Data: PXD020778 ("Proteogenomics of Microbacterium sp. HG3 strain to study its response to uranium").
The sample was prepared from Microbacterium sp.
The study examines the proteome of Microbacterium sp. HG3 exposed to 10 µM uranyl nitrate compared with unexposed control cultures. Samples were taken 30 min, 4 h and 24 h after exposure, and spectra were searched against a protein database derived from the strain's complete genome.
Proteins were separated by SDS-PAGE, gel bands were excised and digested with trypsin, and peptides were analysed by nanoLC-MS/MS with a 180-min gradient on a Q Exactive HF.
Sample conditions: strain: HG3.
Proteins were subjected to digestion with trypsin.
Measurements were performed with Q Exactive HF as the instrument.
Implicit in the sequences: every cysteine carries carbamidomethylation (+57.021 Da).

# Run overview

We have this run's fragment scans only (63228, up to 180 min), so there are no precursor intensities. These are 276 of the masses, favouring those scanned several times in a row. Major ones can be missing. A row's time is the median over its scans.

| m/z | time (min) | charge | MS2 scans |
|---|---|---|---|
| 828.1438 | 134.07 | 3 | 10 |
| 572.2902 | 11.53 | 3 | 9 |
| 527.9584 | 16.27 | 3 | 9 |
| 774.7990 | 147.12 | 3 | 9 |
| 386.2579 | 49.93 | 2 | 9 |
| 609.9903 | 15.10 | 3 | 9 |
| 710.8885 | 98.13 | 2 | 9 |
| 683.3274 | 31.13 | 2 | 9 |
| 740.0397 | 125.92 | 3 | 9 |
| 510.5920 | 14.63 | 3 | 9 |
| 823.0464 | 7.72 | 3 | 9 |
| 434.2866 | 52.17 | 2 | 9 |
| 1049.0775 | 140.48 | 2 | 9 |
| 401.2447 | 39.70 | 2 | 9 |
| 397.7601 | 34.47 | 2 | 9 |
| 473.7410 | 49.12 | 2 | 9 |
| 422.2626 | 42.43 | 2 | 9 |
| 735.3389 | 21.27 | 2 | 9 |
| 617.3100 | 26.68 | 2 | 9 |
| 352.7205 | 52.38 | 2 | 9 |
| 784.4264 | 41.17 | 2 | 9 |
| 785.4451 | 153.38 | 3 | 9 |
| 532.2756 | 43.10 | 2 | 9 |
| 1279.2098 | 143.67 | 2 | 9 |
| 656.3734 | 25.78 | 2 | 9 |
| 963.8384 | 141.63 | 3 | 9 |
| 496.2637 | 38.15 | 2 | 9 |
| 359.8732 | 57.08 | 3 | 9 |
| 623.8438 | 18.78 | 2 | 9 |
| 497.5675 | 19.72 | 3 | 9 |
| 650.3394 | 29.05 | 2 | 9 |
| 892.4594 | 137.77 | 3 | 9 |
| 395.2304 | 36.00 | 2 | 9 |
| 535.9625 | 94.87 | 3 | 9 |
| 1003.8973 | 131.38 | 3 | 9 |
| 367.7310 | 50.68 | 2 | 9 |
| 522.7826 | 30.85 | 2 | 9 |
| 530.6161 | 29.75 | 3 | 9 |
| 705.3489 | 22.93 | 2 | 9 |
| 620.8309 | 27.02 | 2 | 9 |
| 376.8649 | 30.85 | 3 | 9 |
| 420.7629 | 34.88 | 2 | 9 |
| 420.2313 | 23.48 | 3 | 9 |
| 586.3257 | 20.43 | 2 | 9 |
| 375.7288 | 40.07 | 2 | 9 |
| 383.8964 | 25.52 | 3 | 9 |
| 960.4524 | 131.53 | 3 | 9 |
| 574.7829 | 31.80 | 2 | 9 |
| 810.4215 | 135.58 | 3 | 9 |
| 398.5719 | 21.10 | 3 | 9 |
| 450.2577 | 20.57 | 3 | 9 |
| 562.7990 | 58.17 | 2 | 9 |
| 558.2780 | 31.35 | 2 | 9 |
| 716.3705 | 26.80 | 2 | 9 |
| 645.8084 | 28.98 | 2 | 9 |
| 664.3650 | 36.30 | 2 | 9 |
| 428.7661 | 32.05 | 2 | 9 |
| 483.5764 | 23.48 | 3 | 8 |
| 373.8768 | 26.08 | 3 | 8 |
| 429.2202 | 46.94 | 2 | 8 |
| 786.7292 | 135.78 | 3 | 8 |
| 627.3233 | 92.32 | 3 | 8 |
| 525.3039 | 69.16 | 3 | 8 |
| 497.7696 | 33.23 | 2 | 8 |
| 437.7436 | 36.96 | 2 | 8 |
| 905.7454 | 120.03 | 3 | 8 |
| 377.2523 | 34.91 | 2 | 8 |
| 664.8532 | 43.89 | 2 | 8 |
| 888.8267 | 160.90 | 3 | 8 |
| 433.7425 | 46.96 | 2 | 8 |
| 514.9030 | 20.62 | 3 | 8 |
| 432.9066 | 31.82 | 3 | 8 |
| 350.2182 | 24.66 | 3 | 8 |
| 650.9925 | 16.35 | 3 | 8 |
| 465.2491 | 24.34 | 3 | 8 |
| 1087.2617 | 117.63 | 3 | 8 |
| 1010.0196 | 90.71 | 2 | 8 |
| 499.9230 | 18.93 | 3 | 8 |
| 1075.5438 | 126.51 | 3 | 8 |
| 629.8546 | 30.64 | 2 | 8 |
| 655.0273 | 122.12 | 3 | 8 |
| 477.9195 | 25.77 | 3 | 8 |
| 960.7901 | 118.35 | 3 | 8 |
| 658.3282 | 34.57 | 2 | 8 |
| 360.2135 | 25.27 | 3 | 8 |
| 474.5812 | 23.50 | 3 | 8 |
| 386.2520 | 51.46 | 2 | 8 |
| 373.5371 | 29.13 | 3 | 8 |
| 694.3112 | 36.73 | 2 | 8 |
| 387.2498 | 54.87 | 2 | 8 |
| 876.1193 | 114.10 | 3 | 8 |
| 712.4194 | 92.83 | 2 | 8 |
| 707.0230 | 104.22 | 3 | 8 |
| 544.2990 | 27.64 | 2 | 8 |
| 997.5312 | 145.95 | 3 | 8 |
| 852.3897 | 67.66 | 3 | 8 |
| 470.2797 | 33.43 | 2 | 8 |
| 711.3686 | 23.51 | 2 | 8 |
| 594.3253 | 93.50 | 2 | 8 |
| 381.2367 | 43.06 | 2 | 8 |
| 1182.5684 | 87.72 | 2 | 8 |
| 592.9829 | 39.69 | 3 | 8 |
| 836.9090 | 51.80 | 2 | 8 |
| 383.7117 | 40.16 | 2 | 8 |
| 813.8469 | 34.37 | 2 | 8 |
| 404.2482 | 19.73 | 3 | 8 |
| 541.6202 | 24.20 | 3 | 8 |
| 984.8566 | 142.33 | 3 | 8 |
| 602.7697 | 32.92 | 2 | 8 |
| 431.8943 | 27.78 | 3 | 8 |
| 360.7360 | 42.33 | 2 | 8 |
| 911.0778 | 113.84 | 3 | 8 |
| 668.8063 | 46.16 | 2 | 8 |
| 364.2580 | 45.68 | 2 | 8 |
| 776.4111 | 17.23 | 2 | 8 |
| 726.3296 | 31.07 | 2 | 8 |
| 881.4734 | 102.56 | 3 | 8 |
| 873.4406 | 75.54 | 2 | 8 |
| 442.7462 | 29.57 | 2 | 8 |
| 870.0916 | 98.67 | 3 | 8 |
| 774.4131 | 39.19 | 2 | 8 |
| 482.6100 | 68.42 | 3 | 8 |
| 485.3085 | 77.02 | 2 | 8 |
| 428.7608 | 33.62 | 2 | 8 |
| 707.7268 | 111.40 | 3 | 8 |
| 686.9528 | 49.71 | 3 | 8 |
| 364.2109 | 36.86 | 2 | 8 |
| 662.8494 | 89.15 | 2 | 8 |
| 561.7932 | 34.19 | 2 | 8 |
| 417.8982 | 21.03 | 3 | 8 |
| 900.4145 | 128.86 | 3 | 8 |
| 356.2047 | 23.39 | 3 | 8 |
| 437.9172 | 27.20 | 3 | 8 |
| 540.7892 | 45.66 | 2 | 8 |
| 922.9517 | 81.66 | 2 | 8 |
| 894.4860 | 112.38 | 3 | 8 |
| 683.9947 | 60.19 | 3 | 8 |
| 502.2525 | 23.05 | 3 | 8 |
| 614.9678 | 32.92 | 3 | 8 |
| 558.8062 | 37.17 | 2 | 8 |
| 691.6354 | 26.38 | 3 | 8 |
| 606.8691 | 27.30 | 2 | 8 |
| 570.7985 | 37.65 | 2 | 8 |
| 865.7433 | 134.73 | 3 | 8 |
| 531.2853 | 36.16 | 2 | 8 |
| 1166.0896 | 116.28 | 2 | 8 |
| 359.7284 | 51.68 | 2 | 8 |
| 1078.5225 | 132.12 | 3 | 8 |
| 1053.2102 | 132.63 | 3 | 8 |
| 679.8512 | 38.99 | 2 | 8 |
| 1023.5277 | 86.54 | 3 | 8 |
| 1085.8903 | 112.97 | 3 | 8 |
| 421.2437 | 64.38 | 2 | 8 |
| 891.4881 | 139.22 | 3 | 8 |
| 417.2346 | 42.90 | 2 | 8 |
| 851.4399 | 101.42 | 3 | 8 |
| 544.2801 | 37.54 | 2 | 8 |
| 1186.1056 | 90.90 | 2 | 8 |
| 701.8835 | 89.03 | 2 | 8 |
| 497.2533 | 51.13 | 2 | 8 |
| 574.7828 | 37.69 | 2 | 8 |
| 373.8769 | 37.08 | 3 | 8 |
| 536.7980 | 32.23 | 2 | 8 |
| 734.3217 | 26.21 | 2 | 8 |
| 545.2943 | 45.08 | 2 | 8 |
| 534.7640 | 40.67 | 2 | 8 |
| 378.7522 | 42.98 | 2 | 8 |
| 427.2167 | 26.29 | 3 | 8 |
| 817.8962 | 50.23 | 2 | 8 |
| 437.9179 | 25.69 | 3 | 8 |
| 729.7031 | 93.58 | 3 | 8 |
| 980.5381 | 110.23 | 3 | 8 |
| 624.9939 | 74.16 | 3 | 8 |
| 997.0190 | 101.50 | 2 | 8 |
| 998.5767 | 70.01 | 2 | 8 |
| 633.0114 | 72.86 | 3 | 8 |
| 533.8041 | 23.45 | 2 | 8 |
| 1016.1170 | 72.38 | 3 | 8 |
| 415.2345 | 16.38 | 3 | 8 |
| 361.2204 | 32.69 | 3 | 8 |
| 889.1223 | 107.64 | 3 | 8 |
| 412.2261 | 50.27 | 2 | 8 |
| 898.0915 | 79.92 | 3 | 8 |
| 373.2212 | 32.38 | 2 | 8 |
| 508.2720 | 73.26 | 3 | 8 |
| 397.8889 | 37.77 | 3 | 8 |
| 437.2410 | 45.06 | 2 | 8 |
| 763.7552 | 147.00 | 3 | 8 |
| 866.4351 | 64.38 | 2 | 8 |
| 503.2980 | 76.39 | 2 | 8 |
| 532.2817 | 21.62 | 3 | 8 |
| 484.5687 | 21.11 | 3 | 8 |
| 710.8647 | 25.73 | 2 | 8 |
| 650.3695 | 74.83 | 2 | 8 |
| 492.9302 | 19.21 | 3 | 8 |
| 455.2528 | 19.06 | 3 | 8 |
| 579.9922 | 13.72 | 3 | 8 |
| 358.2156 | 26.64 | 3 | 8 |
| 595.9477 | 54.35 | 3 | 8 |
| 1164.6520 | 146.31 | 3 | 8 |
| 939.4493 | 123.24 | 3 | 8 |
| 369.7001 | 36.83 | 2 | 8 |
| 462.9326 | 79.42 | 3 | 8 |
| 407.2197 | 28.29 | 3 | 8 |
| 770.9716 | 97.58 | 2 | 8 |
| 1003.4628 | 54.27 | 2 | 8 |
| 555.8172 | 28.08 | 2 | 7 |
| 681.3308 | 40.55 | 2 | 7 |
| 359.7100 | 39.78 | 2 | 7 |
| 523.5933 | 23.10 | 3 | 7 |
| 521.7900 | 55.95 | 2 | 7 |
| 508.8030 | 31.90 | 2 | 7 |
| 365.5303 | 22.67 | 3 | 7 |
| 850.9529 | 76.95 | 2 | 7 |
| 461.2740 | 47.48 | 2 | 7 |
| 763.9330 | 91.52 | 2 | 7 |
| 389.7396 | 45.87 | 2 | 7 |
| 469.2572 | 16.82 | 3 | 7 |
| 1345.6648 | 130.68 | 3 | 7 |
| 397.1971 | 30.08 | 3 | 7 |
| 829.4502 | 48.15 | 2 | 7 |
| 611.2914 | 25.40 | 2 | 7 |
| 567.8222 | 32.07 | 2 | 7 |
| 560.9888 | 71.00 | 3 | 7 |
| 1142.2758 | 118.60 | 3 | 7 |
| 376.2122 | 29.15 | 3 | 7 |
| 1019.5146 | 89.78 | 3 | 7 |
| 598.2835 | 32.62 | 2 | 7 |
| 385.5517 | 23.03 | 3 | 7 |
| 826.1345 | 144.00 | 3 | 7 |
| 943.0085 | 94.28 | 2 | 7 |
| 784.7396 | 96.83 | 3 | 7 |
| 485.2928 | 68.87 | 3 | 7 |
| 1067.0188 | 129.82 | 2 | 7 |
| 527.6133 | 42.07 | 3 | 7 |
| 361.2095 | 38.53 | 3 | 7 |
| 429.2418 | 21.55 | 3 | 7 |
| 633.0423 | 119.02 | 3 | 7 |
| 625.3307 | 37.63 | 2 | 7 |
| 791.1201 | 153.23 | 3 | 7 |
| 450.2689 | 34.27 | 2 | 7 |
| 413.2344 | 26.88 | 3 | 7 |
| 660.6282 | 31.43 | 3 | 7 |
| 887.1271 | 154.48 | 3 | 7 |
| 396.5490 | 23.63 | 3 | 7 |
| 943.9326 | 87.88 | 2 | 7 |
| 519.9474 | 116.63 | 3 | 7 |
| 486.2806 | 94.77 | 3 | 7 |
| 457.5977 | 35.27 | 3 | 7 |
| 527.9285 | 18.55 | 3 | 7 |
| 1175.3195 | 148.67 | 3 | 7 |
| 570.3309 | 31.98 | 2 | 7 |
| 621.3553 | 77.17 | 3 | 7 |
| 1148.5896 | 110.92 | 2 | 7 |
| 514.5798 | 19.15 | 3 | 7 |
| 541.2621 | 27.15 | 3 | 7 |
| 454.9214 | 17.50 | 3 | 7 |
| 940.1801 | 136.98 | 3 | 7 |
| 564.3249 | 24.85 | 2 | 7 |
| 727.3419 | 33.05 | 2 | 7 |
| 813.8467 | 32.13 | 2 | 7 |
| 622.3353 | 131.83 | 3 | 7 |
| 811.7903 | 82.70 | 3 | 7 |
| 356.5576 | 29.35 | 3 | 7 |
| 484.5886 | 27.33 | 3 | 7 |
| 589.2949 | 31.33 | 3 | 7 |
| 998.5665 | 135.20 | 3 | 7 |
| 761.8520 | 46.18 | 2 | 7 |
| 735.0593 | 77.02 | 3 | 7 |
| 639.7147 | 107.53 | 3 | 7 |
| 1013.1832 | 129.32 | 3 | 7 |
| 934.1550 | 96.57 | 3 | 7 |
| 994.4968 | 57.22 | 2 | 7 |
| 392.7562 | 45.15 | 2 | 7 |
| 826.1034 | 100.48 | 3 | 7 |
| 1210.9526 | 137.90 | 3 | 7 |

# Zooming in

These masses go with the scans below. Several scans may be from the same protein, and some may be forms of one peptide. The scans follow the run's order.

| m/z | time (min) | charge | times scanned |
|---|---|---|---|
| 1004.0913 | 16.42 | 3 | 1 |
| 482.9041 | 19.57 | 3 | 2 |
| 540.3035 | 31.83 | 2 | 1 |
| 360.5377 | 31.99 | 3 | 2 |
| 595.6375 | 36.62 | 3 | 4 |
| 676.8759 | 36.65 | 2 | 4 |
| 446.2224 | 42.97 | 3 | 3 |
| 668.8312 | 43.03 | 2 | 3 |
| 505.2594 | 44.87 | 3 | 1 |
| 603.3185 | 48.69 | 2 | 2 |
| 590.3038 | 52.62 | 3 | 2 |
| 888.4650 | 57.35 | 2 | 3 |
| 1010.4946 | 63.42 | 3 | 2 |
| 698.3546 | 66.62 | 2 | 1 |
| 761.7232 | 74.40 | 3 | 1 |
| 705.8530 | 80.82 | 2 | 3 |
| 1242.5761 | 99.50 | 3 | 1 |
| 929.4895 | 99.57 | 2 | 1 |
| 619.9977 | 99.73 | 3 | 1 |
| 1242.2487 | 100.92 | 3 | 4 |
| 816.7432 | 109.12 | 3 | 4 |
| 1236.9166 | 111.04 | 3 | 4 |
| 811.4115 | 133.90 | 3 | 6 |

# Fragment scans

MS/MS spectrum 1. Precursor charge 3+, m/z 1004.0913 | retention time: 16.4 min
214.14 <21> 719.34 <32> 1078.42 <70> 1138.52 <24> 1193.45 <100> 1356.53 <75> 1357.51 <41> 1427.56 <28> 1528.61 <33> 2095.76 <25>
Top candidate: TDAGDRHGISGAQSETAYDEDDSEEAQR - 90%
Identified fragments:
* 719.34 = y6
* 1078.42 = y9
* 1193.45 = y10
* 1356.53 = y11
* 1427.56 = y12
* 1528.61 = y13
* 1138.52 = b12

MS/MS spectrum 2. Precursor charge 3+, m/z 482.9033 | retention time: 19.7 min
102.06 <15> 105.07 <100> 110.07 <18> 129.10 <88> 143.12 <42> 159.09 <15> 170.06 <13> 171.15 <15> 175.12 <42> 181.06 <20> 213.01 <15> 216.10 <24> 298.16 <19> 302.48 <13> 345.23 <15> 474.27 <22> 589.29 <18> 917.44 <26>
Top candidate: SQWKEQADEIGR - 99%
Identified fragments:
* 175.12 = y1
* 345.23 = y3
* 474.27 = y4
* 589.29 = y5
* 917.44 = y8
* 216.10 = b2
* 102.06 = imm(E)
* 159.09 = imm(W)

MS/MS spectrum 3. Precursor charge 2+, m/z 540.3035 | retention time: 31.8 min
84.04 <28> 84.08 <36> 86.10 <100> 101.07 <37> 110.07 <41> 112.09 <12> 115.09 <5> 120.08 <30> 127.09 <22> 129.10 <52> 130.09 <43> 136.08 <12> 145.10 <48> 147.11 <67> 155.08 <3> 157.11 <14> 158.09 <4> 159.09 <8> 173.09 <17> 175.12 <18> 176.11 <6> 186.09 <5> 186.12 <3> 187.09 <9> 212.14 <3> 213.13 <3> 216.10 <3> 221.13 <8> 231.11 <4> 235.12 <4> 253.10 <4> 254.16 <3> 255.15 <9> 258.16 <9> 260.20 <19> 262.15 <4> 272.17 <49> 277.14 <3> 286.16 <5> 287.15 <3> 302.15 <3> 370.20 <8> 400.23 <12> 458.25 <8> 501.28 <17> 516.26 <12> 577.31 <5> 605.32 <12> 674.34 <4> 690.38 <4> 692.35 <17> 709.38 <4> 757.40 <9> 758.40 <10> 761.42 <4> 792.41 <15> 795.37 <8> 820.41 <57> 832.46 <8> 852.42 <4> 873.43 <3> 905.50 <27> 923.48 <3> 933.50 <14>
Top candidate: RPGFFSQIK - 98%
Identified fragments:
* 147.11 = y1
* 260.20 = y2
* 254.16 = b2
* 458.25 = b4
* 605.32 = b5
* 692.35 = b6
* 820.41 = b7
* 933.50 = b8
* 129.10 = y1-18
* 130.09 = y1-17
* 905.50 = y8-18
* 674.34 = b6-18
* 302.15 = PGF internal
* 84.04 = imm(Q-17)
* 84.08 = imm(K-17)
* 86.10 = imm(L/I)
* 101.07 = imm(Q)
* 112.09 = imm(R-17)
* 120.08 = imm(F)

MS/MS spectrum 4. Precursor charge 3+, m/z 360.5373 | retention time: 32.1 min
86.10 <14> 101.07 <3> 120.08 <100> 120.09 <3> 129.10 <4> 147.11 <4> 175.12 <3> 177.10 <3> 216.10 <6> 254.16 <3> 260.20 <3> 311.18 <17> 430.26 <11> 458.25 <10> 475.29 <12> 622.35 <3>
The same neutral mass as scan 3, at another charge and at about the same time. Shared peaks include that scan's b2, b4, y1 and y2.
Top candidate: RPGFFSQIK - 98%
Identified fragments:
* 147.11 = y1
* 260.20 = y2
* 475.29 = y4
* 622.35 = y5
* 254.16 = b2
* 311.18 = b3
* 458.25 = b4
* 129.10 = y1-18
* 430.26 = a4
* 216.10 = SQ internal
* 86.10 = imm(L/I)
* 101.07 = imm(Q)
* 120.08 = imm(F)

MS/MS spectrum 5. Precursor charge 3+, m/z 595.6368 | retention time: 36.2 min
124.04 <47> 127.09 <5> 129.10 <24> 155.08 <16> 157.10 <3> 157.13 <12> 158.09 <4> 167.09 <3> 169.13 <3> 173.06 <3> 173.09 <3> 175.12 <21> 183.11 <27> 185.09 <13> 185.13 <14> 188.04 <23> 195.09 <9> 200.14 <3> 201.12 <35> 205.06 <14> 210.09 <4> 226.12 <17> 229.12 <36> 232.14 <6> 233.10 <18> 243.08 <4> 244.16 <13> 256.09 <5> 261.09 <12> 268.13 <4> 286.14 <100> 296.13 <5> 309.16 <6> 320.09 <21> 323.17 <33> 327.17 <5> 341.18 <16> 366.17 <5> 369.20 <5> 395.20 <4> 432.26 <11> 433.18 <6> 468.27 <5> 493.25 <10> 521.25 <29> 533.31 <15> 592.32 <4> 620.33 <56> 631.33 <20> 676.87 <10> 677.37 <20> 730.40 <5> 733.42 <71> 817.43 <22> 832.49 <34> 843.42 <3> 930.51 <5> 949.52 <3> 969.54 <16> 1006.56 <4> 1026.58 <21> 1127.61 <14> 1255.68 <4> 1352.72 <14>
Top candidate: IDGM[+15.9949]PGATGHVLSTSLGR - 99%
Identified fragments:
* 175.12 = y1
* 232.14 = y2
* 432.26 = y4
* 533.31 = y5
* 620.33 = y6
* 733.42 = y7
* 832.49 = y8
* 969.54 = y9
* 1026.58 = y10
* 1127.61 = y11
* 1255.68 = y13
* 1352.72 = y14
* 676.87 = y14^2
* 229.12 = b2
* 286.14 = b3
* 433.18 = b4
* 158.09 = y1-17
* 268.13 = b3-18
* 201.12 = a2
* 127.09 = PG-28 internal
* 155.08 = PG internal
* 167.09 = GH-28 internal
* 173.06 = DG internal
* 173.09 = AT internal
* 195.09 = GH internal
* 205.06 = GM[+15.9949] internal
* 226.12 = PGA internal
* 296.13 = TGH internal
* 320.09 = DGM[+15.9949] internal
* 327.17 = PGAT internal
* 395.20 = TGHV internal
* 521.25 = PGATGH internal

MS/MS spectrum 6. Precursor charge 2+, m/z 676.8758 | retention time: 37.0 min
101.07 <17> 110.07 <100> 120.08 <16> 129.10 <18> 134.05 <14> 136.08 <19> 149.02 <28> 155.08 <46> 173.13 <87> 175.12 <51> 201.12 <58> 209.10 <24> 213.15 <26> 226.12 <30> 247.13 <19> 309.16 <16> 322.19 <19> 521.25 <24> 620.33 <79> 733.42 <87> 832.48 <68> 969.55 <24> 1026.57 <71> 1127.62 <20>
Compared with scan 5, this peptide measures about 432.15 Da lighter. The peaks in common include scan 5's y1, y7, y8, y9, y10 and y11.
Top candidate: PGATGHVLSTSLGR - 90%
Identified fragments:
* 175.12 = y1
* 733.42 = y7
* 832.48 = y8
* 969.55 = y9
* 1026.57 = y10
* 1127.62 = y11
* 155.08 = b2
* 226.12 = b3
* 521.25 = b6
* 309.16 = b4-18
* 173.13 = LS-28 internal
* 201.12 = LS internal
* 110.07 = imm(H)

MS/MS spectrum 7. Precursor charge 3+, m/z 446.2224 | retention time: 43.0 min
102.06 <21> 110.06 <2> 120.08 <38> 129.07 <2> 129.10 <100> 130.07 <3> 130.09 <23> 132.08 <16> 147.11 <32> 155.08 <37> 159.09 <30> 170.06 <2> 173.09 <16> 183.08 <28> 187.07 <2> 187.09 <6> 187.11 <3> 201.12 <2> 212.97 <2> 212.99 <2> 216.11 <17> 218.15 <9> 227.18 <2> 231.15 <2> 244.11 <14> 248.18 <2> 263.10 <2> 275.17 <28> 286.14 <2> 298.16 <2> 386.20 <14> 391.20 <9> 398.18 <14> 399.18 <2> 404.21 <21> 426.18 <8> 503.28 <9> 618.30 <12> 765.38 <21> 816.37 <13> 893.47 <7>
Top candidate: EAGWKFDVEGAK - 99%
Identified fragments:
* 147.11 = y1
* 218.15 = y2
* 275.17 = y3
* 404.21 = y4
* 503.28 = y5
* 618.30 = y6
* 765.38 = y7
* 893.47 = y8
* 129.10 = y1-18
* 130.09 = y1-17
* 201.12 = y2-17
* 386.20 = y4-18
* 183.08 = b2-18
* 426.18 = b4-18
* 816.37 = b7-18
* 102.06 = a1
* 173.09 = a2
* 129.07 = AG internal
* 187.07 = EG internal
* 216.11 = GW-28 internal
* 244.11 = GW internal
* 263.10 = FD internal
* 286.14 = VEG internal
* 391.20 = KFD internal
* 120.08 = imm(F)
* 159.09 = imm(W)

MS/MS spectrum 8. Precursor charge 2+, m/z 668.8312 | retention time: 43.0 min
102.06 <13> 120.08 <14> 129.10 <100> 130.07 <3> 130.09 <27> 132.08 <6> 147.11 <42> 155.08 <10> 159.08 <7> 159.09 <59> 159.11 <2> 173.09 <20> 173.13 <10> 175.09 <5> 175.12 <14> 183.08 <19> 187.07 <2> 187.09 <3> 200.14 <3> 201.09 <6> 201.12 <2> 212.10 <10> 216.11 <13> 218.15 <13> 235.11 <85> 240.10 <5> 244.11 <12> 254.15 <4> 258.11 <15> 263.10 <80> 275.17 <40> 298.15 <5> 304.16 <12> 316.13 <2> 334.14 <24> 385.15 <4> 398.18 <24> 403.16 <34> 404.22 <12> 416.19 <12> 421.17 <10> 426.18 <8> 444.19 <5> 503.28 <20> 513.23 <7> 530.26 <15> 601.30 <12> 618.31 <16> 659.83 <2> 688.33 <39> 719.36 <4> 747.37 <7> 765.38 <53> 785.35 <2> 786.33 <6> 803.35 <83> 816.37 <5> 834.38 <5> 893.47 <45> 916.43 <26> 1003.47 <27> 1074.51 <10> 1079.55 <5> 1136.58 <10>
The same neutral mass as scan 7, in a different charge state and at about the same time. Recurring here: scan 7's y1, y2, y3, y4, y5, y6, y7 and y8.
Top candidate: EAGWKFDVEGAK - 99%
Identified fragments:
* 147.11 = y1
* 218.15 = y2
* 275.17 = y3
* 404.22 = y4
* 503.28 = y5
* 618.31 = y6
* 765.38 = y7
* 893.47 = y8
* 1079.55 = y9
* 1136.58 = y10
* 201.09 = b2
* 258.11 = b3
* 444.19 = b4
* 719.36 = b6
* 834.38 = b7
* 129.10 = y1-18
* 130.09 = y1-17
* 200.14 = y2-18
* 201.12 = y2-17
* 747.37 = y7-18
* 183.08 = b2-18
* 240.10 = b3-18
* 426.18 = b4-18
* 816.37 = b7-18
* 102.06 = a1
* 173.09 = a2
* 416.19 = a4
* 659.83 = precursor-18^2
* 159.08 = EG-28 internal
* 187.07 = EG internal
* 216.11 = GW-28 internal
* 244.11 = GW internal
* 120.08 = imm(F)
* 159.09 = imm(W)
Another precursor seems to contribute: DFASIDSAPEER, charge 2, m/z 668.80; its peaks: y1 175.12, b2 263.10, y2 304.16, b3 334.14, b4 421.17, y4 530.26, y5 601.30, y6 688.33, y7 803.35, y8 916.43, y9 1003.47, y10 1074.51

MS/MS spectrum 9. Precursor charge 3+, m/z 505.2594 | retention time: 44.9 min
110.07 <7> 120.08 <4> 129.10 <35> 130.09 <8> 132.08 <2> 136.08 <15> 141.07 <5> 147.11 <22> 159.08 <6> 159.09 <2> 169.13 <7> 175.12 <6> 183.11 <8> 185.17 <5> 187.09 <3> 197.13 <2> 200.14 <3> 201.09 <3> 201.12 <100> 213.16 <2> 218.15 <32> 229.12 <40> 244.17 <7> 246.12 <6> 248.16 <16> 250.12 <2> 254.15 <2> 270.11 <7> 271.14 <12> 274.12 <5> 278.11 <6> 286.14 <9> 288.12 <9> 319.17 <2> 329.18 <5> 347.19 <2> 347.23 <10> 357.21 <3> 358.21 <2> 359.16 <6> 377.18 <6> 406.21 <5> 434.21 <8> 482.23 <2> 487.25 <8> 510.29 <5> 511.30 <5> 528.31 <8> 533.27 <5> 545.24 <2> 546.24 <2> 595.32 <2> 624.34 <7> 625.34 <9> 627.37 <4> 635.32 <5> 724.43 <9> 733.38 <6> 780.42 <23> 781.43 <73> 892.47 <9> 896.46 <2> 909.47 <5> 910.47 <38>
Top candidate: SWQASETPVGINPK - 90%
Identified fragments:
* 147.11 = y1
* 244.17 = y2
* 358.21 = y3
* 528.31 = y5
* 627.37 = y6
* 724.43 = y7
* 274.12 = b2
* 129.10 = y1-18
* 130.09 = y1-17
* 511.30 = y5-17
* 246.12 = a2
* 159.09 = imm(W)

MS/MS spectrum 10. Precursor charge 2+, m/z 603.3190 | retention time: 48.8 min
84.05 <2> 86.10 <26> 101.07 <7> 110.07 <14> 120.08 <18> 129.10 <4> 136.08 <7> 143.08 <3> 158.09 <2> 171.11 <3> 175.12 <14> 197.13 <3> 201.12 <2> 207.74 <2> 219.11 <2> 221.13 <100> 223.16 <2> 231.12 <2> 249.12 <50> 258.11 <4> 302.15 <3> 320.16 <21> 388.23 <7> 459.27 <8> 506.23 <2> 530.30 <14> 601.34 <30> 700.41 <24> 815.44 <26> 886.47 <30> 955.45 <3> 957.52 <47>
Top candidate: TFAADVAAAGGVR - 99%
Identified fragments:
* 175.12 = y1
* 388.23 = y4
* 459.27 = y5
* 530.30 = y6
* 601.34 = y7
* 700.41 = y8
* 815.44 = y9
* 886.47 = y10
* 957.52 = y11
* 249.12 = b2
* 320.16 = b3
* 506.23 = b5
* 158.09 = y1-17
* 231.12 = b2-18
* 302.15 = b3-18
* 221.13 = a2
* 143.08 = AA internal
* 171.11 = VA internal
* 219.11 = FA internal
* 258.11 = AAD internal
* 120.08 = imm(F)

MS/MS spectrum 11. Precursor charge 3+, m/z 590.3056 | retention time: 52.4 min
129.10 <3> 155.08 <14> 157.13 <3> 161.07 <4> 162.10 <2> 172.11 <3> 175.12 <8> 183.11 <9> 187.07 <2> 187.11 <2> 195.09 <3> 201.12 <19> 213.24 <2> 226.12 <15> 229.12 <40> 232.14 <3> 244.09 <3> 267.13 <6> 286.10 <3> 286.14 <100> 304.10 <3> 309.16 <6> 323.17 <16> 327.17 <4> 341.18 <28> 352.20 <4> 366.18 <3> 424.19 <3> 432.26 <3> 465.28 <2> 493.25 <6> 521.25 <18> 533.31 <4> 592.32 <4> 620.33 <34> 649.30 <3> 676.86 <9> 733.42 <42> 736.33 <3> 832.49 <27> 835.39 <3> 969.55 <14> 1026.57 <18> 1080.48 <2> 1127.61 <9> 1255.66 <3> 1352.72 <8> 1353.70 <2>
Against scan 5, the neutral mass is about 15.99 Da lighter. Recurring here: that scan's y7, y8, y9, y10, y11, y13, y14 and y14^2.
Top candidate: IDGMPGATGHVLSTSLGR - 99%
Identified fragments:
* 175.12 = y1
* 232.14 = y2
* 432.26 = y4
* 533.31 = y5
* 620.33 = y6
* 733.42 = y7
* 832.49 = y8
* 969.55 = y9
* 1026.57 = y10
* 1127.61 = y11
* 1255.66 = y13
* 1352.72 = y14
* 676.86 = y14^2
* 229.12 = b2
* 286.14 = b3
* 201.12 = a2
* 155.08 = PG internal
* 195.09 = GH internal
* 226.12 = PGA internal
* 304.10 = DGM internal
* 327.17 = PGAT internal
* 521.25 = PGATGH internal
Another precursor seems to contribute: ITHLPTGLVVSMQNEK, charge 3, m/z 589.65; its peaks: b3 352.20, b4 465.28, y5 649.30, y6 736.33, y7 835.39

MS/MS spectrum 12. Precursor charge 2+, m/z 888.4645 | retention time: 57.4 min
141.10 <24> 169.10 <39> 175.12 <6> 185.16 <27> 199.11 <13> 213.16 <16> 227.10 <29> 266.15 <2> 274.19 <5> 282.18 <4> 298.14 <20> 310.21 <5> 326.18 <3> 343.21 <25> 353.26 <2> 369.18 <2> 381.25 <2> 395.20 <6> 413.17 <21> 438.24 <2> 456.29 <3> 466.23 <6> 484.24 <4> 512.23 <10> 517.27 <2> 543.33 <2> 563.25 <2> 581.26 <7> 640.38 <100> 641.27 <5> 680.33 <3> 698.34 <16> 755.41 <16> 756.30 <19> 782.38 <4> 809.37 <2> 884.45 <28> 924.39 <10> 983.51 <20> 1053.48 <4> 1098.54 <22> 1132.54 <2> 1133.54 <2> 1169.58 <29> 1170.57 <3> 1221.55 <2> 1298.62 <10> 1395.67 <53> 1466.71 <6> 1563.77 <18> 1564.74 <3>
Top candidate: LVPAPEADVEDPSLPAR - 99%
Identified fragments:
* 175.12 = y1
* 343.21 = y3
* 456.29 = y4
* 543.33 = y5
* 640.38 = y6
* 755.41 = y7
* 884.45 = y8
* 983.51 = y9
* 1098.54 = y10
* 1169.58 = y11
* 1298.62 = y12
* 1395.67 = y13
* 698.34 = y13^2
* 1466.71 = y14
* 1563.77 = y15
* 782.38 = y15^2
* 213.16 = b2
* 310.21 = b3
* 381.25 = b4
* 326.18 = y3-17
* 185.16 = a2
* 353.26 = a4
* 141.10 = PA-28 internal
* 169.10 = PA internal
* 199.11 = PE-28 internal
* 227.10 = PE internal
* 266.15 = PAP internal
* 282.18 = LPA internal
* 298.14 = APE internal
* 369.18 = APEA internal
* 413.17 = PEAD internal
* 466.23 = PAPEA internal
* 512.23 = PEADV internal
* 581.26 = PAPEAD internal
* 641.27 = PEADVE internal

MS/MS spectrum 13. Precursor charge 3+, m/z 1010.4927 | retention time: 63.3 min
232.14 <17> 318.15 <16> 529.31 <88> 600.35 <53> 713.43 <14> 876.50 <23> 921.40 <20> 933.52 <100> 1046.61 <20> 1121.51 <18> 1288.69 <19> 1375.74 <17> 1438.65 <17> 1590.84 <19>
Top candidate: AKAAYDDADTVM[+15.9949]AVNTSGGQIGYLAPTVGR isolated at M+1 - 85%
Identified fragments:
* 232.14 = y2
* 529.31 = y5
* 600.35 = y6
* 713.43 = y7
* 876.50 = y8
* 933.52 = y9
* 1046.61 = y10
* 1288.69 = y13
* 1375.74 = y14
* 1590.84 = y16
* 921.40 = b9
* 1121.51 = b11
* 1438.65 = b14
* 318.15 = VM[+15.9949]A internal

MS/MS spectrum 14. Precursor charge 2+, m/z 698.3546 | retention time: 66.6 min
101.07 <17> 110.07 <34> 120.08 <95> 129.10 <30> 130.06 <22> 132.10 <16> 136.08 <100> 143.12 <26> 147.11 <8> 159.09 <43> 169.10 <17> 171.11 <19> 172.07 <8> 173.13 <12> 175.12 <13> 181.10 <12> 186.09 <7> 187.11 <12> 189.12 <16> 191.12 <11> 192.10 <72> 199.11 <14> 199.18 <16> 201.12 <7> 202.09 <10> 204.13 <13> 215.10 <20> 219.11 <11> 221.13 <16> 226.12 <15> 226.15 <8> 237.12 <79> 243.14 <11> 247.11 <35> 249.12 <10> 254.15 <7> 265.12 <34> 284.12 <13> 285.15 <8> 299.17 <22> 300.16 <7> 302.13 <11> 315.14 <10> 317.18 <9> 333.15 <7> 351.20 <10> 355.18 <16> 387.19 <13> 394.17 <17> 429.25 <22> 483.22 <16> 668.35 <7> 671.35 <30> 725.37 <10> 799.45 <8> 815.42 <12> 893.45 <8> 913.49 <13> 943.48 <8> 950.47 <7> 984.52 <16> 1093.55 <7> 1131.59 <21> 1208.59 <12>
Top candidate: YTFANKPAWQGI - 99%
Identified fragments:
* 132.10 = y1
* 189.12 = y2
* 317.18 = y3
* 671.35 = y6
* 799.45 = y7
* 913.49 = y8
* 984.52 = y9
* 1131.59 = y10
* 265.12 = b2
* 483.22 = b4
* 725.37 = b6
* 893.45 = b8
* 171.11 = y2-18
* 299.17 = y3-18
* 300.16 = y3-17
* 247.11 = b2-18
* 394.17 = b3-18
* 237.12 = a2
* 169.10 = PA internal
* 186.09 = AN internal
* 191.12 = FA-28 internal
* 219.11 = FA internal
* 221.13 = TF-28 internal
* 226.15 = KP internal
* 243.14 = NK internal
* 249.12 = TF internal
* 315.14 = WQ internal
* 333.15 = FAN internal
* 355.18 = PAW internal
* 101.07 = imm(Q)
* 120.08 = imm(F)
* 136.08 = imm(Y)
* 159.09 = imm(W)

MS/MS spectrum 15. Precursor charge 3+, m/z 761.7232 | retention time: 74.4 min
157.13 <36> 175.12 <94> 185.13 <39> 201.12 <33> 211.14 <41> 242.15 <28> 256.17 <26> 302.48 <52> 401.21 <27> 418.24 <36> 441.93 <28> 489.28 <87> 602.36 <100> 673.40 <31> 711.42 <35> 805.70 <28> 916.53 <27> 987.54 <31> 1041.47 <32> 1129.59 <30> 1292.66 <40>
Top candidate: AALPDAPFHAYAAGEQALASGVR - 90%
Identified fragments:
* 175.12 = y1
* 418.24 = y4
* 489.28 = y5
* 602.36 = y6
* 673.40 = y7
* 1129.59 = y12
* 1292.66 = y13
* 256.17 = b3
* 401.21 = y4-17
* 157.13 = AL-28 internal
* 185.13 = AL internal
* 211.14 = LP internal

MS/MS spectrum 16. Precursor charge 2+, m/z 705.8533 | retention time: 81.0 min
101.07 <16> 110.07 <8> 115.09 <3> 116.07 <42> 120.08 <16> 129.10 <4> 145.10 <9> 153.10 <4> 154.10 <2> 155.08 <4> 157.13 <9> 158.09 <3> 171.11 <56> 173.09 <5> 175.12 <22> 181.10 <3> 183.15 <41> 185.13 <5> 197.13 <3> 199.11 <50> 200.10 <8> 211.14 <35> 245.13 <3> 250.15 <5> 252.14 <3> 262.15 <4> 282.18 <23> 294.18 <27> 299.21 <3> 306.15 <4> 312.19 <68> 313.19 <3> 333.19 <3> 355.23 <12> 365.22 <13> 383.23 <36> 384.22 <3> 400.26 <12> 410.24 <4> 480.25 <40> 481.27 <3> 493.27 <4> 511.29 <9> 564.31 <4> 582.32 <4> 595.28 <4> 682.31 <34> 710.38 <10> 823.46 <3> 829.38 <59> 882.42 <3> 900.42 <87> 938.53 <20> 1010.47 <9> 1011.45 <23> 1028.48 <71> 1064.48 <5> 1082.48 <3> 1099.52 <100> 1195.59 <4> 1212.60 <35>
Top candidate: TPLAQAFSDFASR - 99%
Identified fragments:
* 175.12 = y1
* 262.15 = y2
* 333.19 = y3
* 480.25 = y4
* 595.28 = y5
* 682.31 = y6
* 829.38 = y7
* 900.42 = y8
* 1028.48 = y9
* 1099.52 = y10
* 1212.60 = y11
* 199.11 = b2
* 312.19 = b3
* 383.23 = b4
* 511.29 = b5
* 582.32 = b6
* 158.09 = y1-17
* 245.13 = y2-17
* 882.42 = y8-18
* 1010.47 = y9-18
* 1011.45 = y9-17
* 1082.48 = y10-17
* 181.10 = b2-18
* 294.18 = b3-18
* 365.22 = b4-18
* 493.27 = b5-18
* 564.31 = b6-18
* 171.11 = a2
* 355.23 = a4
* 157.13 = LA-28 internal
* 183.15 = PL-28 internal
* 185.13 = LA internal
* 200.10 = AQ internal
* 211.14 = PL internal
* 282.18 = PLA internal
* 313.19 = LAQ internal
* 384.22 = LAQA internal
* 410.24 = PLAQ internal
* 481.27 = PLAQA internal
* 101.07 = imm(Q)
* 120.08 = imm(F)

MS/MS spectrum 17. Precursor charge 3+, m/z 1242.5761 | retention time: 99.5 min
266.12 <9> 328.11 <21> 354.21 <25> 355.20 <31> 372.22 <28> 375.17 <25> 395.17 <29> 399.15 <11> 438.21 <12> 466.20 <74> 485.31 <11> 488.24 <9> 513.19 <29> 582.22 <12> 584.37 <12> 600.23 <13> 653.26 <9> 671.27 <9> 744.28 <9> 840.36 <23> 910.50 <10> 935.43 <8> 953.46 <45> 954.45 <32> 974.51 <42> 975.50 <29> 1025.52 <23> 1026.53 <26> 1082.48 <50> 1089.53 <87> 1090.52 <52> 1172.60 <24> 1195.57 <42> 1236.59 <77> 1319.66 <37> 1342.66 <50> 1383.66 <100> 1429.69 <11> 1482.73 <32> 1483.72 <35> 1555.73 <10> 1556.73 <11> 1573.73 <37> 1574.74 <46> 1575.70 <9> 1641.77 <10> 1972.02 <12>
Top candidate: AGHEAPYNIELFSGSPDDANSAVFFN[+0.9840]GAM[+15.9949]DVLQPK - 95%
Identified fragments:
* 372.22 = y3
* 485.31 = y4
* 584.37 = y5
* 974.51 = y9
* 1089.53 = y10
* 1236.59 = y11
* 1383.66 = y12
* 1482.73 = y13
* 266.12 = b3
* 395.17 = b4
* 466.20 = b5
* 840.36 = b8
* 953.46 = b9
* 1082.48 = b10
* 1195.57 = b11
* 1342.66 = b12
* 1429.69 = b13
* 1573.73 = b15
* 354.21 = y3-18
* 355.20 = y3-17
* 910.50 = y9-64
* 1025.52 = y10-64
* 1172.60 = y11-64
* 1319.66 = y12-64
* 935.43 = b9-18
* 1555.73 = b15-18
* 1556.73 = b15-17
* 438.21 = a5
* 328.11 = PDD internal
* 375.17 = PYN internal
* 399.15 = PDDA internal
* 513.19 = PDDAN internal
* 600.23 = PDDANS internal
* 1026.53 = y10-64+i
* 1483.72 = y13+i
* 1574.74 = b15+i

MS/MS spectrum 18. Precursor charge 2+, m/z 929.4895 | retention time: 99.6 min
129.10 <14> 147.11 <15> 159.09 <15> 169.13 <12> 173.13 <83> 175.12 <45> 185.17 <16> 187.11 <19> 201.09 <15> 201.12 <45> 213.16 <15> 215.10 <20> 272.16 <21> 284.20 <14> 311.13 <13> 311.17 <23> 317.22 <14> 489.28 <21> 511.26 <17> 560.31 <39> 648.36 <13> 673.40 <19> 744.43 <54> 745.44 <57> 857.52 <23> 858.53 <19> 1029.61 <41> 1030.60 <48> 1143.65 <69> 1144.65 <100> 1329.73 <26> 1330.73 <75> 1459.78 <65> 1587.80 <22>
Top candidate: SLAGAEWNTAIALASAGVR - 90%
Identified fragments:
* 175.12 = y1
* 489.28 = y5
* 560.31 = y6
* 673.40 = y7
* 744.43 = y8
* 857.52 = y9
* 1029.61 = y11
* 1143.65 = y12
* 1329.73 = y13
* 201.12 = b2
* 272.16 = b3
* 311.17 = b4-18
* 511.26 = b6-18
* 173.13 = a2
* 201.09 = AE internal
* 159.09 = imm(W)
* 1030.60 = y11+i

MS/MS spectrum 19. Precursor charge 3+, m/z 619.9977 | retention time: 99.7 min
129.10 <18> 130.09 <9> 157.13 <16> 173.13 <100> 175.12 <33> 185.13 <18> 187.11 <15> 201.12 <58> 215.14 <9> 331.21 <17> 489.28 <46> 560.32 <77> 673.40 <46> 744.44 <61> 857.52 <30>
Same neutral mass as scan 18, at another charge and at about the same time. Recurring here: scan 18's b2, y1, y5, y6, y7, y8 and y9.
Top candidate: SLAGAEWNTAIALASAGVR - 90%
Identified fragments:
* 175.12 = y1
* 331.21 = y3
* 489.28 = y5
* 560.32 = y6
* 673.40 = y7
* 744.44 = y8
* 857.52 = y9
* 201.12 = b2
* 173.13 = a2
* 157.13 = LA-28 internal
* 185.13 = LA internal

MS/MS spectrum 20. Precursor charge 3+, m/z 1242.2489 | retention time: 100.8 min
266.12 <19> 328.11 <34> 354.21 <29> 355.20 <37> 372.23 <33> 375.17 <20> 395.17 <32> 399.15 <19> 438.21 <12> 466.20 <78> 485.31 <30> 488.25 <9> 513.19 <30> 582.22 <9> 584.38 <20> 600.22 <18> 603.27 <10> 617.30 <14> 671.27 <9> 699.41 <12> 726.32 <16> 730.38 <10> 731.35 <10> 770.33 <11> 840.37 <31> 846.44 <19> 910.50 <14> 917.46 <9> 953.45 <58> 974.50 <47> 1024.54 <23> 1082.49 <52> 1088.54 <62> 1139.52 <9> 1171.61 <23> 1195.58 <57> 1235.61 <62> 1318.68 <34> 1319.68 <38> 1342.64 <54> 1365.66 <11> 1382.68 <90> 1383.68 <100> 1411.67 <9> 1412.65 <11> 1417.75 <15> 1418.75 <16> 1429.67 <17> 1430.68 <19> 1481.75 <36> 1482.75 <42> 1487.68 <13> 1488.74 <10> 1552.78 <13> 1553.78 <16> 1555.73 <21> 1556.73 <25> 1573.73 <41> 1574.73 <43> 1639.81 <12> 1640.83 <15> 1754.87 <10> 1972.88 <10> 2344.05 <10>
Relative to scan 17, the neutral mass is about 0.98 Da lighter. Recurring here: that scan's b11, b12, b13, b15, y3, y4, y5 and y9. Moved by the same mass: that scan's y10 to 1088.54, y11 to 1235.61, y12 to 1382.68, y13 to 1481.75.
Top candidate: AGHEAPYNIELFSGSPDDANSAVFFNGAM[+15.9949]DVLQPK - 99%
Identified fragments:
* 372.23 = y3
* 485.31 = y4
* 584.38 = y5
* 699.41 = y6
* 846.44 = y7
* 974.50 = y9
* 1088.54 = y10
* 1235.61 = y11
* 1382.68 = y12
* 1481.75 = y13
* 1552.78 = y14
* 1639.81 = y15
* 266.12 = b3
* 395.17 = b4
* 466.20 = b5
* 726.32 = b7
* 840.37 = b8
* 953.45 = b9
* 1082.49 = b10
* 1195.58 = b11
* 1342.64 = b12
* 1429.67 = b13
* 1573.73 = b15
* 354.21 = y3-18
* 355.20 = y3-17
* 910.50 = y9-64
* 1024.54 = y10-64
* 1171.61 = y11-64
* 1318.68 = y12-64
* 1365.66 = y12-17
* 1417.75 = y13-64
* 1139.52 = y22-18^2
* 1411.67 = b13-18
* 1412.65 = b13-17
* 1555.73 = b15-18
* 438.21 = a5
* 328.11 = PDD internal
* 375.17 = PYN internal
* 399.15 = PDDA internal
* 488.25 = PYNI internal
* 513.19 = PDDAN internal
* 600.22 = PDDANS internal
* 617.30 = PYNIE internal
* 730.38 = PYNIEL internal
* 1319.68 = y12-64+i
* 1383.68 = y12+i
* 1418.75 = y13-64+i
* 1430.68 = b13+i
* 1482.75 = y13+i
* 1553.78 = y14+i
* 1556.73 = b15-18+i
* 1574.73 = b15+i

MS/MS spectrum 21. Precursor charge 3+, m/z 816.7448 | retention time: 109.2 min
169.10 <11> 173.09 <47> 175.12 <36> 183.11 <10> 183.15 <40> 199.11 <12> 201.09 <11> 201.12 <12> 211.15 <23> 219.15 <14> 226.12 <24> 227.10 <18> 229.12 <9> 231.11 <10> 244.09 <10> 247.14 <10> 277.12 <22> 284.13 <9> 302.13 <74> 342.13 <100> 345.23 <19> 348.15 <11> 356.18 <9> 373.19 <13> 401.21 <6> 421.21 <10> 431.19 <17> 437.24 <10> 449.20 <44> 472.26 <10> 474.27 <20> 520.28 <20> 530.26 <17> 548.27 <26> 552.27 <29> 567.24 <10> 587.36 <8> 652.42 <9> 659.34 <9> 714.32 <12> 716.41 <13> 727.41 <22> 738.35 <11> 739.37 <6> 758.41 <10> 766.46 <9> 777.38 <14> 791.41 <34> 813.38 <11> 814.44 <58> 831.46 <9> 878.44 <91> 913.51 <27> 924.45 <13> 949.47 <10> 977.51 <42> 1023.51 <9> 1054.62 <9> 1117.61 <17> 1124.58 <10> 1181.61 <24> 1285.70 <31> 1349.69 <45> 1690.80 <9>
Top candidate: TAEFVPLPEDPAGFVSGM[+15.9949]IEGLR - 99%
Identified fragments:
* 175.12 = y1
* 345.23 = y3
* 474.27 = y4
* 791.41 = y7
* 878.44 = y8
* 977.51 = y9
* 1124.58 = y10
* 1349.69 = y13
* 1690.80 = y16
* 173.09 = b2
* 302.13 = b3
* 449.20 = b4
* 548.27 = b5
* 758.41 = b7
* 727.41 = y7-64
* 814.44 = y8-64
* 913.51 = y9-64
* 1117.61 = y11-64
* 1285.70 = y13-64
* 284.13 = b3-18
* 431.19 = b4-18
* 530.26 = b5-18
* 421.21 = a4
* 520.28 = a5
* 169.10 = PA internal
* 183.15 = PL-28 internal
* 199.11 = PE-28 internal
* 201.09 = AE internal
* 211.15 = PL internal
* 219.15 = FV-28 internal
* 226.12 = PAG internal
* 227.10 = PE internal
* 247.14 = FV internal
* 277.12 = EF internal
* 342.13 = PED internal
* 348.15 = AEF internal
* 373.19 = PAGF internal
* 437.24 = PLPE internal
* 472.26 = PAGFV internal
* 552.27 = PLPED internal
* 567.24 = PEDPAG internal

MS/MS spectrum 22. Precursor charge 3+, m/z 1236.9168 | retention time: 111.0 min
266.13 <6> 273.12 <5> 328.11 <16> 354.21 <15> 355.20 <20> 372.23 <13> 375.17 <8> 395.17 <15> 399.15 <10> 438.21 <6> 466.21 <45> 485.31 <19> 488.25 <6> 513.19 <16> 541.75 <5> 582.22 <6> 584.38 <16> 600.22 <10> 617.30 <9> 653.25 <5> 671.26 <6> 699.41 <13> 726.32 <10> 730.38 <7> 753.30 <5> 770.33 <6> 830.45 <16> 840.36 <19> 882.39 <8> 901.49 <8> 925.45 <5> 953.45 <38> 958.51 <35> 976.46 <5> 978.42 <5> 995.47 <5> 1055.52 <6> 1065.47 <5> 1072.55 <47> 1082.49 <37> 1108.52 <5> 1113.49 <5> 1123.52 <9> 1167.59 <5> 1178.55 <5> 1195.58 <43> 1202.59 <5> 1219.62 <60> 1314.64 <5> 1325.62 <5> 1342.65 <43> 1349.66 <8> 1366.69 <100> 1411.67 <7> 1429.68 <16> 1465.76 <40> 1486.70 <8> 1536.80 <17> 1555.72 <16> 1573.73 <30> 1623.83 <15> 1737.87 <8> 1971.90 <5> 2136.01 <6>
Relative to scan 20, this peptide measures about 16.00 Da lighter. Recurring here: scan 20's b11, b12, b13, b15, y3, y4, y5 and y6. Shifted by that mass: that scan's y7 to 830.45, y9 to 958.51, y10 to 1072.55, y11 to 1219.62, y12 to 1366.69.
Top candidate: AGHEAPYNIELFSGSPDDANSAVFFNGAMDVLQPK - 99%
Identified fragments:
* 372.23 = y3
* 485.31 = y4
* 584.38 = y5
* 699.41 = y6
* 830.45 = y7
* 901.49 = y8
* 958.51 = y9
* 1072.55 = y10
* 1219.62 = y11
* 1366.69 = y12
* 1465.76 = y13
* 1536.80 = y14
* 1623.83 = y15
* 1737.87 = y16
* 2136.01 = y20
* 266.13 = b3
* 395.17 = b4
* 466.21 = b5
* 726.32 = b7
* 840.36 = b8
* 953.45 = b9
* 1082.49 = b10
* 541.75 = b10^2
* 1195.58 = b11
* 1342.65 = b12
* 1429.68 = b13
* 1486.70 = b14
* 1573.73 = b15
* 354.21 = y3-18
* 355.20 = y3-17
* 1055.52 = y10-17
* 1202.59 = y11-17
* 1349.66 = y12-17
* 1065.47 = b10-17
* 1178.55 = b11-17
* 1325.62 = b12-17
* 1411.67 = b13-18
* 1555.72 = b15-18
* 1113.49 = b22-18^2
* 438.21 = a5
* 925.45 = a9
* 1167.59 = a11
* 273.12 = ANS internal
* 328.11 = PDD internal
* 375.17 = PYN internal
* 399.15 = PDDA internal
* 488.25 = PYNI internal
* 513.19 = PDDAN internal
* 617.30 = PYNIE internal
* 730.38 = PYNIEL internal

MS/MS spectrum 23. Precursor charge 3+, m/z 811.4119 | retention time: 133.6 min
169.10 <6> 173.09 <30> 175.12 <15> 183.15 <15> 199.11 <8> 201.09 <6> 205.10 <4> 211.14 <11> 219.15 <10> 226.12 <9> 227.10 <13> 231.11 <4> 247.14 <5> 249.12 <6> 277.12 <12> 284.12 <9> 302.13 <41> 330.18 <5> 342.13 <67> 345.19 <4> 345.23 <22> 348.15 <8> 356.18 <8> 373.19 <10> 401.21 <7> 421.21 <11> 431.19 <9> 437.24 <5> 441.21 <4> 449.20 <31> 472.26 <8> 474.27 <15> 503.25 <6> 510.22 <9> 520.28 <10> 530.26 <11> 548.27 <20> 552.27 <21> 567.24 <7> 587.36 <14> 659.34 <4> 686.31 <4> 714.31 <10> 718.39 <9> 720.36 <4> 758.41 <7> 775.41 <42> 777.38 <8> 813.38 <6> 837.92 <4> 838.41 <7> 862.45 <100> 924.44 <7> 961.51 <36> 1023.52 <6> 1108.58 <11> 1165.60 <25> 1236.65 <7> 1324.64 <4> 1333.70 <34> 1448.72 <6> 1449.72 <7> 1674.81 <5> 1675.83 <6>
Against scan 21, this peptide measures about 16.00 Da lighter. Recurring here: that scan's b2, b3, b4, b5, b7, y1, y3 and y4. Shifted by that mass: that scan's y7 to 775.41, y8 to 862.45, y9 to 961.51, y10 to 1108.58, y13 to 1333.70.
Top candidate: TAEFVPLPEDPAGFVSGMIEGLR - 99%
Identified fragments:
* 175.12 = y1
* 345.23 = y3
* 474.27 = y4
* 587.36 = y5
* 718.39 = y6
* 775.41 = y7
* 862.45 = y8
* 961.51 = y9
* 1108.58 = y10
* 1165.60 = y11
* 1236.65 = y12
* 1333.70 = y13
* 1448.72 = y14
* 1674.81 = y16
* 837.92 = y16^2
* 173.09 = b2
* 302.13 = b3
* 449.20 = b4
* 548.27 = b5
* 758.41 = b7
* 1324.64 = b13
* 472.26 = y9-18^2
* 284.12 = b3-18
* 431.19 = b4-18
* 530.26 = b5-18
* 421.21 = a4
* 520.28 = a5
* 169.10 = PA internal
* 183.15 = PL-28 internal
* 199.11 = PE-28 internal
* 201.09 = AE internal
* 205.10 = GF internal
* 211.14 = PL internal
* 219.15 = FV-28 internal
* 226.12 = PAG internal
* 227.10 = PE internal
* 247.14 = FV internal
* 249.12 = EF-28 internal
* 277.12 = EF internal
* 342.13 = PED internal
* 373.19 = PAGF internal
* 437.24 = PLPE internal
* 510.22 = PEDPA internal
* 552.27 = PLPED internal
* 567.24 = PEDPAG internal
* 838.41 = y16^2+i
* 1449.72 = y14+i
* 1675.83 = y16+i

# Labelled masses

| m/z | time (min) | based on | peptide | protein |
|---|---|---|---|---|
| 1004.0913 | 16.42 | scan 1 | TDAGDRHGISGAQSETAYDEDDSEEAQR | - |
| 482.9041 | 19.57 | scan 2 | SQWKEQADEIGR | - |
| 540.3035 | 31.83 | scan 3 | RPGFFSQIK | DUF4191 domain-containing protein (A0AAJ5VE38) |
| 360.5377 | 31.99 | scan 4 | RPGFFSQIK | DUF4191 domain-containing protein (A0AAJ5VE38) |
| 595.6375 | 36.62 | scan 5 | IDGM[+15.9949]PGATGHVLSTSLGR | DUF4191 domain-containing protein (A0AAJ5VE38) |
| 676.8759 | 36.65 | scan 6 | PGATGHVLSTSLGR | DUF4191 domain-containing protein (A0AAJ5VE38) |
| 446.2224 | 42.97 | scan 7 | EAGWKFDVEGAK | - |
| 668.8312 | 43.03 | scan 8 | EAGWKFDVEGAK | - |
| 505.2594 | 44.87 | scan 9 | SWQASETPVGINPK | DUF4191 domain-containing protein (A0AAJ5VE38) |
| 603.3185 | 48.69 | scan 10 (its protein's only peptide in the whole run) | TFAADVAAAGGVR | Pseudouridine synthase (A0AAJ5VDL9) (rests on one peptide) |
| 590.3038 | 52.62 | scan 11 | IDGMPGATGHVLSTSLGR | DUF4191 domain-containing protein (A0AAJ5VE38) |
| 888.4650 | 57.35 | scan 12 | LVPAPEADVEDPSLPAR | - |
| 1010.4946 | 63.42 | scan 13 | AKAAYDDADTVM[+15.9949]AVNTSGGQIGYLAPTVGR isolated at M+1 | - |
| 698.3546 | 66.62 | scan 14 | YTFANKPAWQGI | - |
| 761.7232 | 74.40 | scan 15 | AALPDAPFHAYAAGEQALASGVR | - |
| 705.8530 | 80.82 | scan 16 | TPLAQAFSDFASR | - |
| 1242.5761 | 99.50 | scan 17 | AGHEAPYNIELFSGSPDDANSAVFFN[+0.9840]GAM[+15.9949]DVLQPK | - |
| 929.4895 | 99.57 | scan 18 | SLAGAEWNTAIALASAGVR | - |
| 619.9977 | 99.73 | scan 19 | SLAGAEWNTAIALASAGVR | - |
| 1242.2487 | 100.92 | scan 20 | AGHEAPYNIELFSGSPDDANSAVFFNGAM[+15.9949]DVLQPK | - |
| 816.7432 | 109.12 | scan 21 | TAEFVPLPEDPAGFVSGM[+15.9949]IEGLR | - |
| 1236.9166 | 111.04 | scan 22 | AGHEAPYNIELFSGSPDDANSAVFFNGAMDVLQPK | - |
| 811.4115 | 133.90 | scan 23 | TAEFVPLPEDPAGFVSGMIEGLR | - |

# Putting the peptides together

- Scans 3, 4, 5, 6, 9 and 11: 4 peptides of DUF4191 domain-containing protein (PWF71_07630, A0AAJ5VE38, Microbacterium maritypicum). These scans cover residues 11-19 and 93-124 of its 236 residues.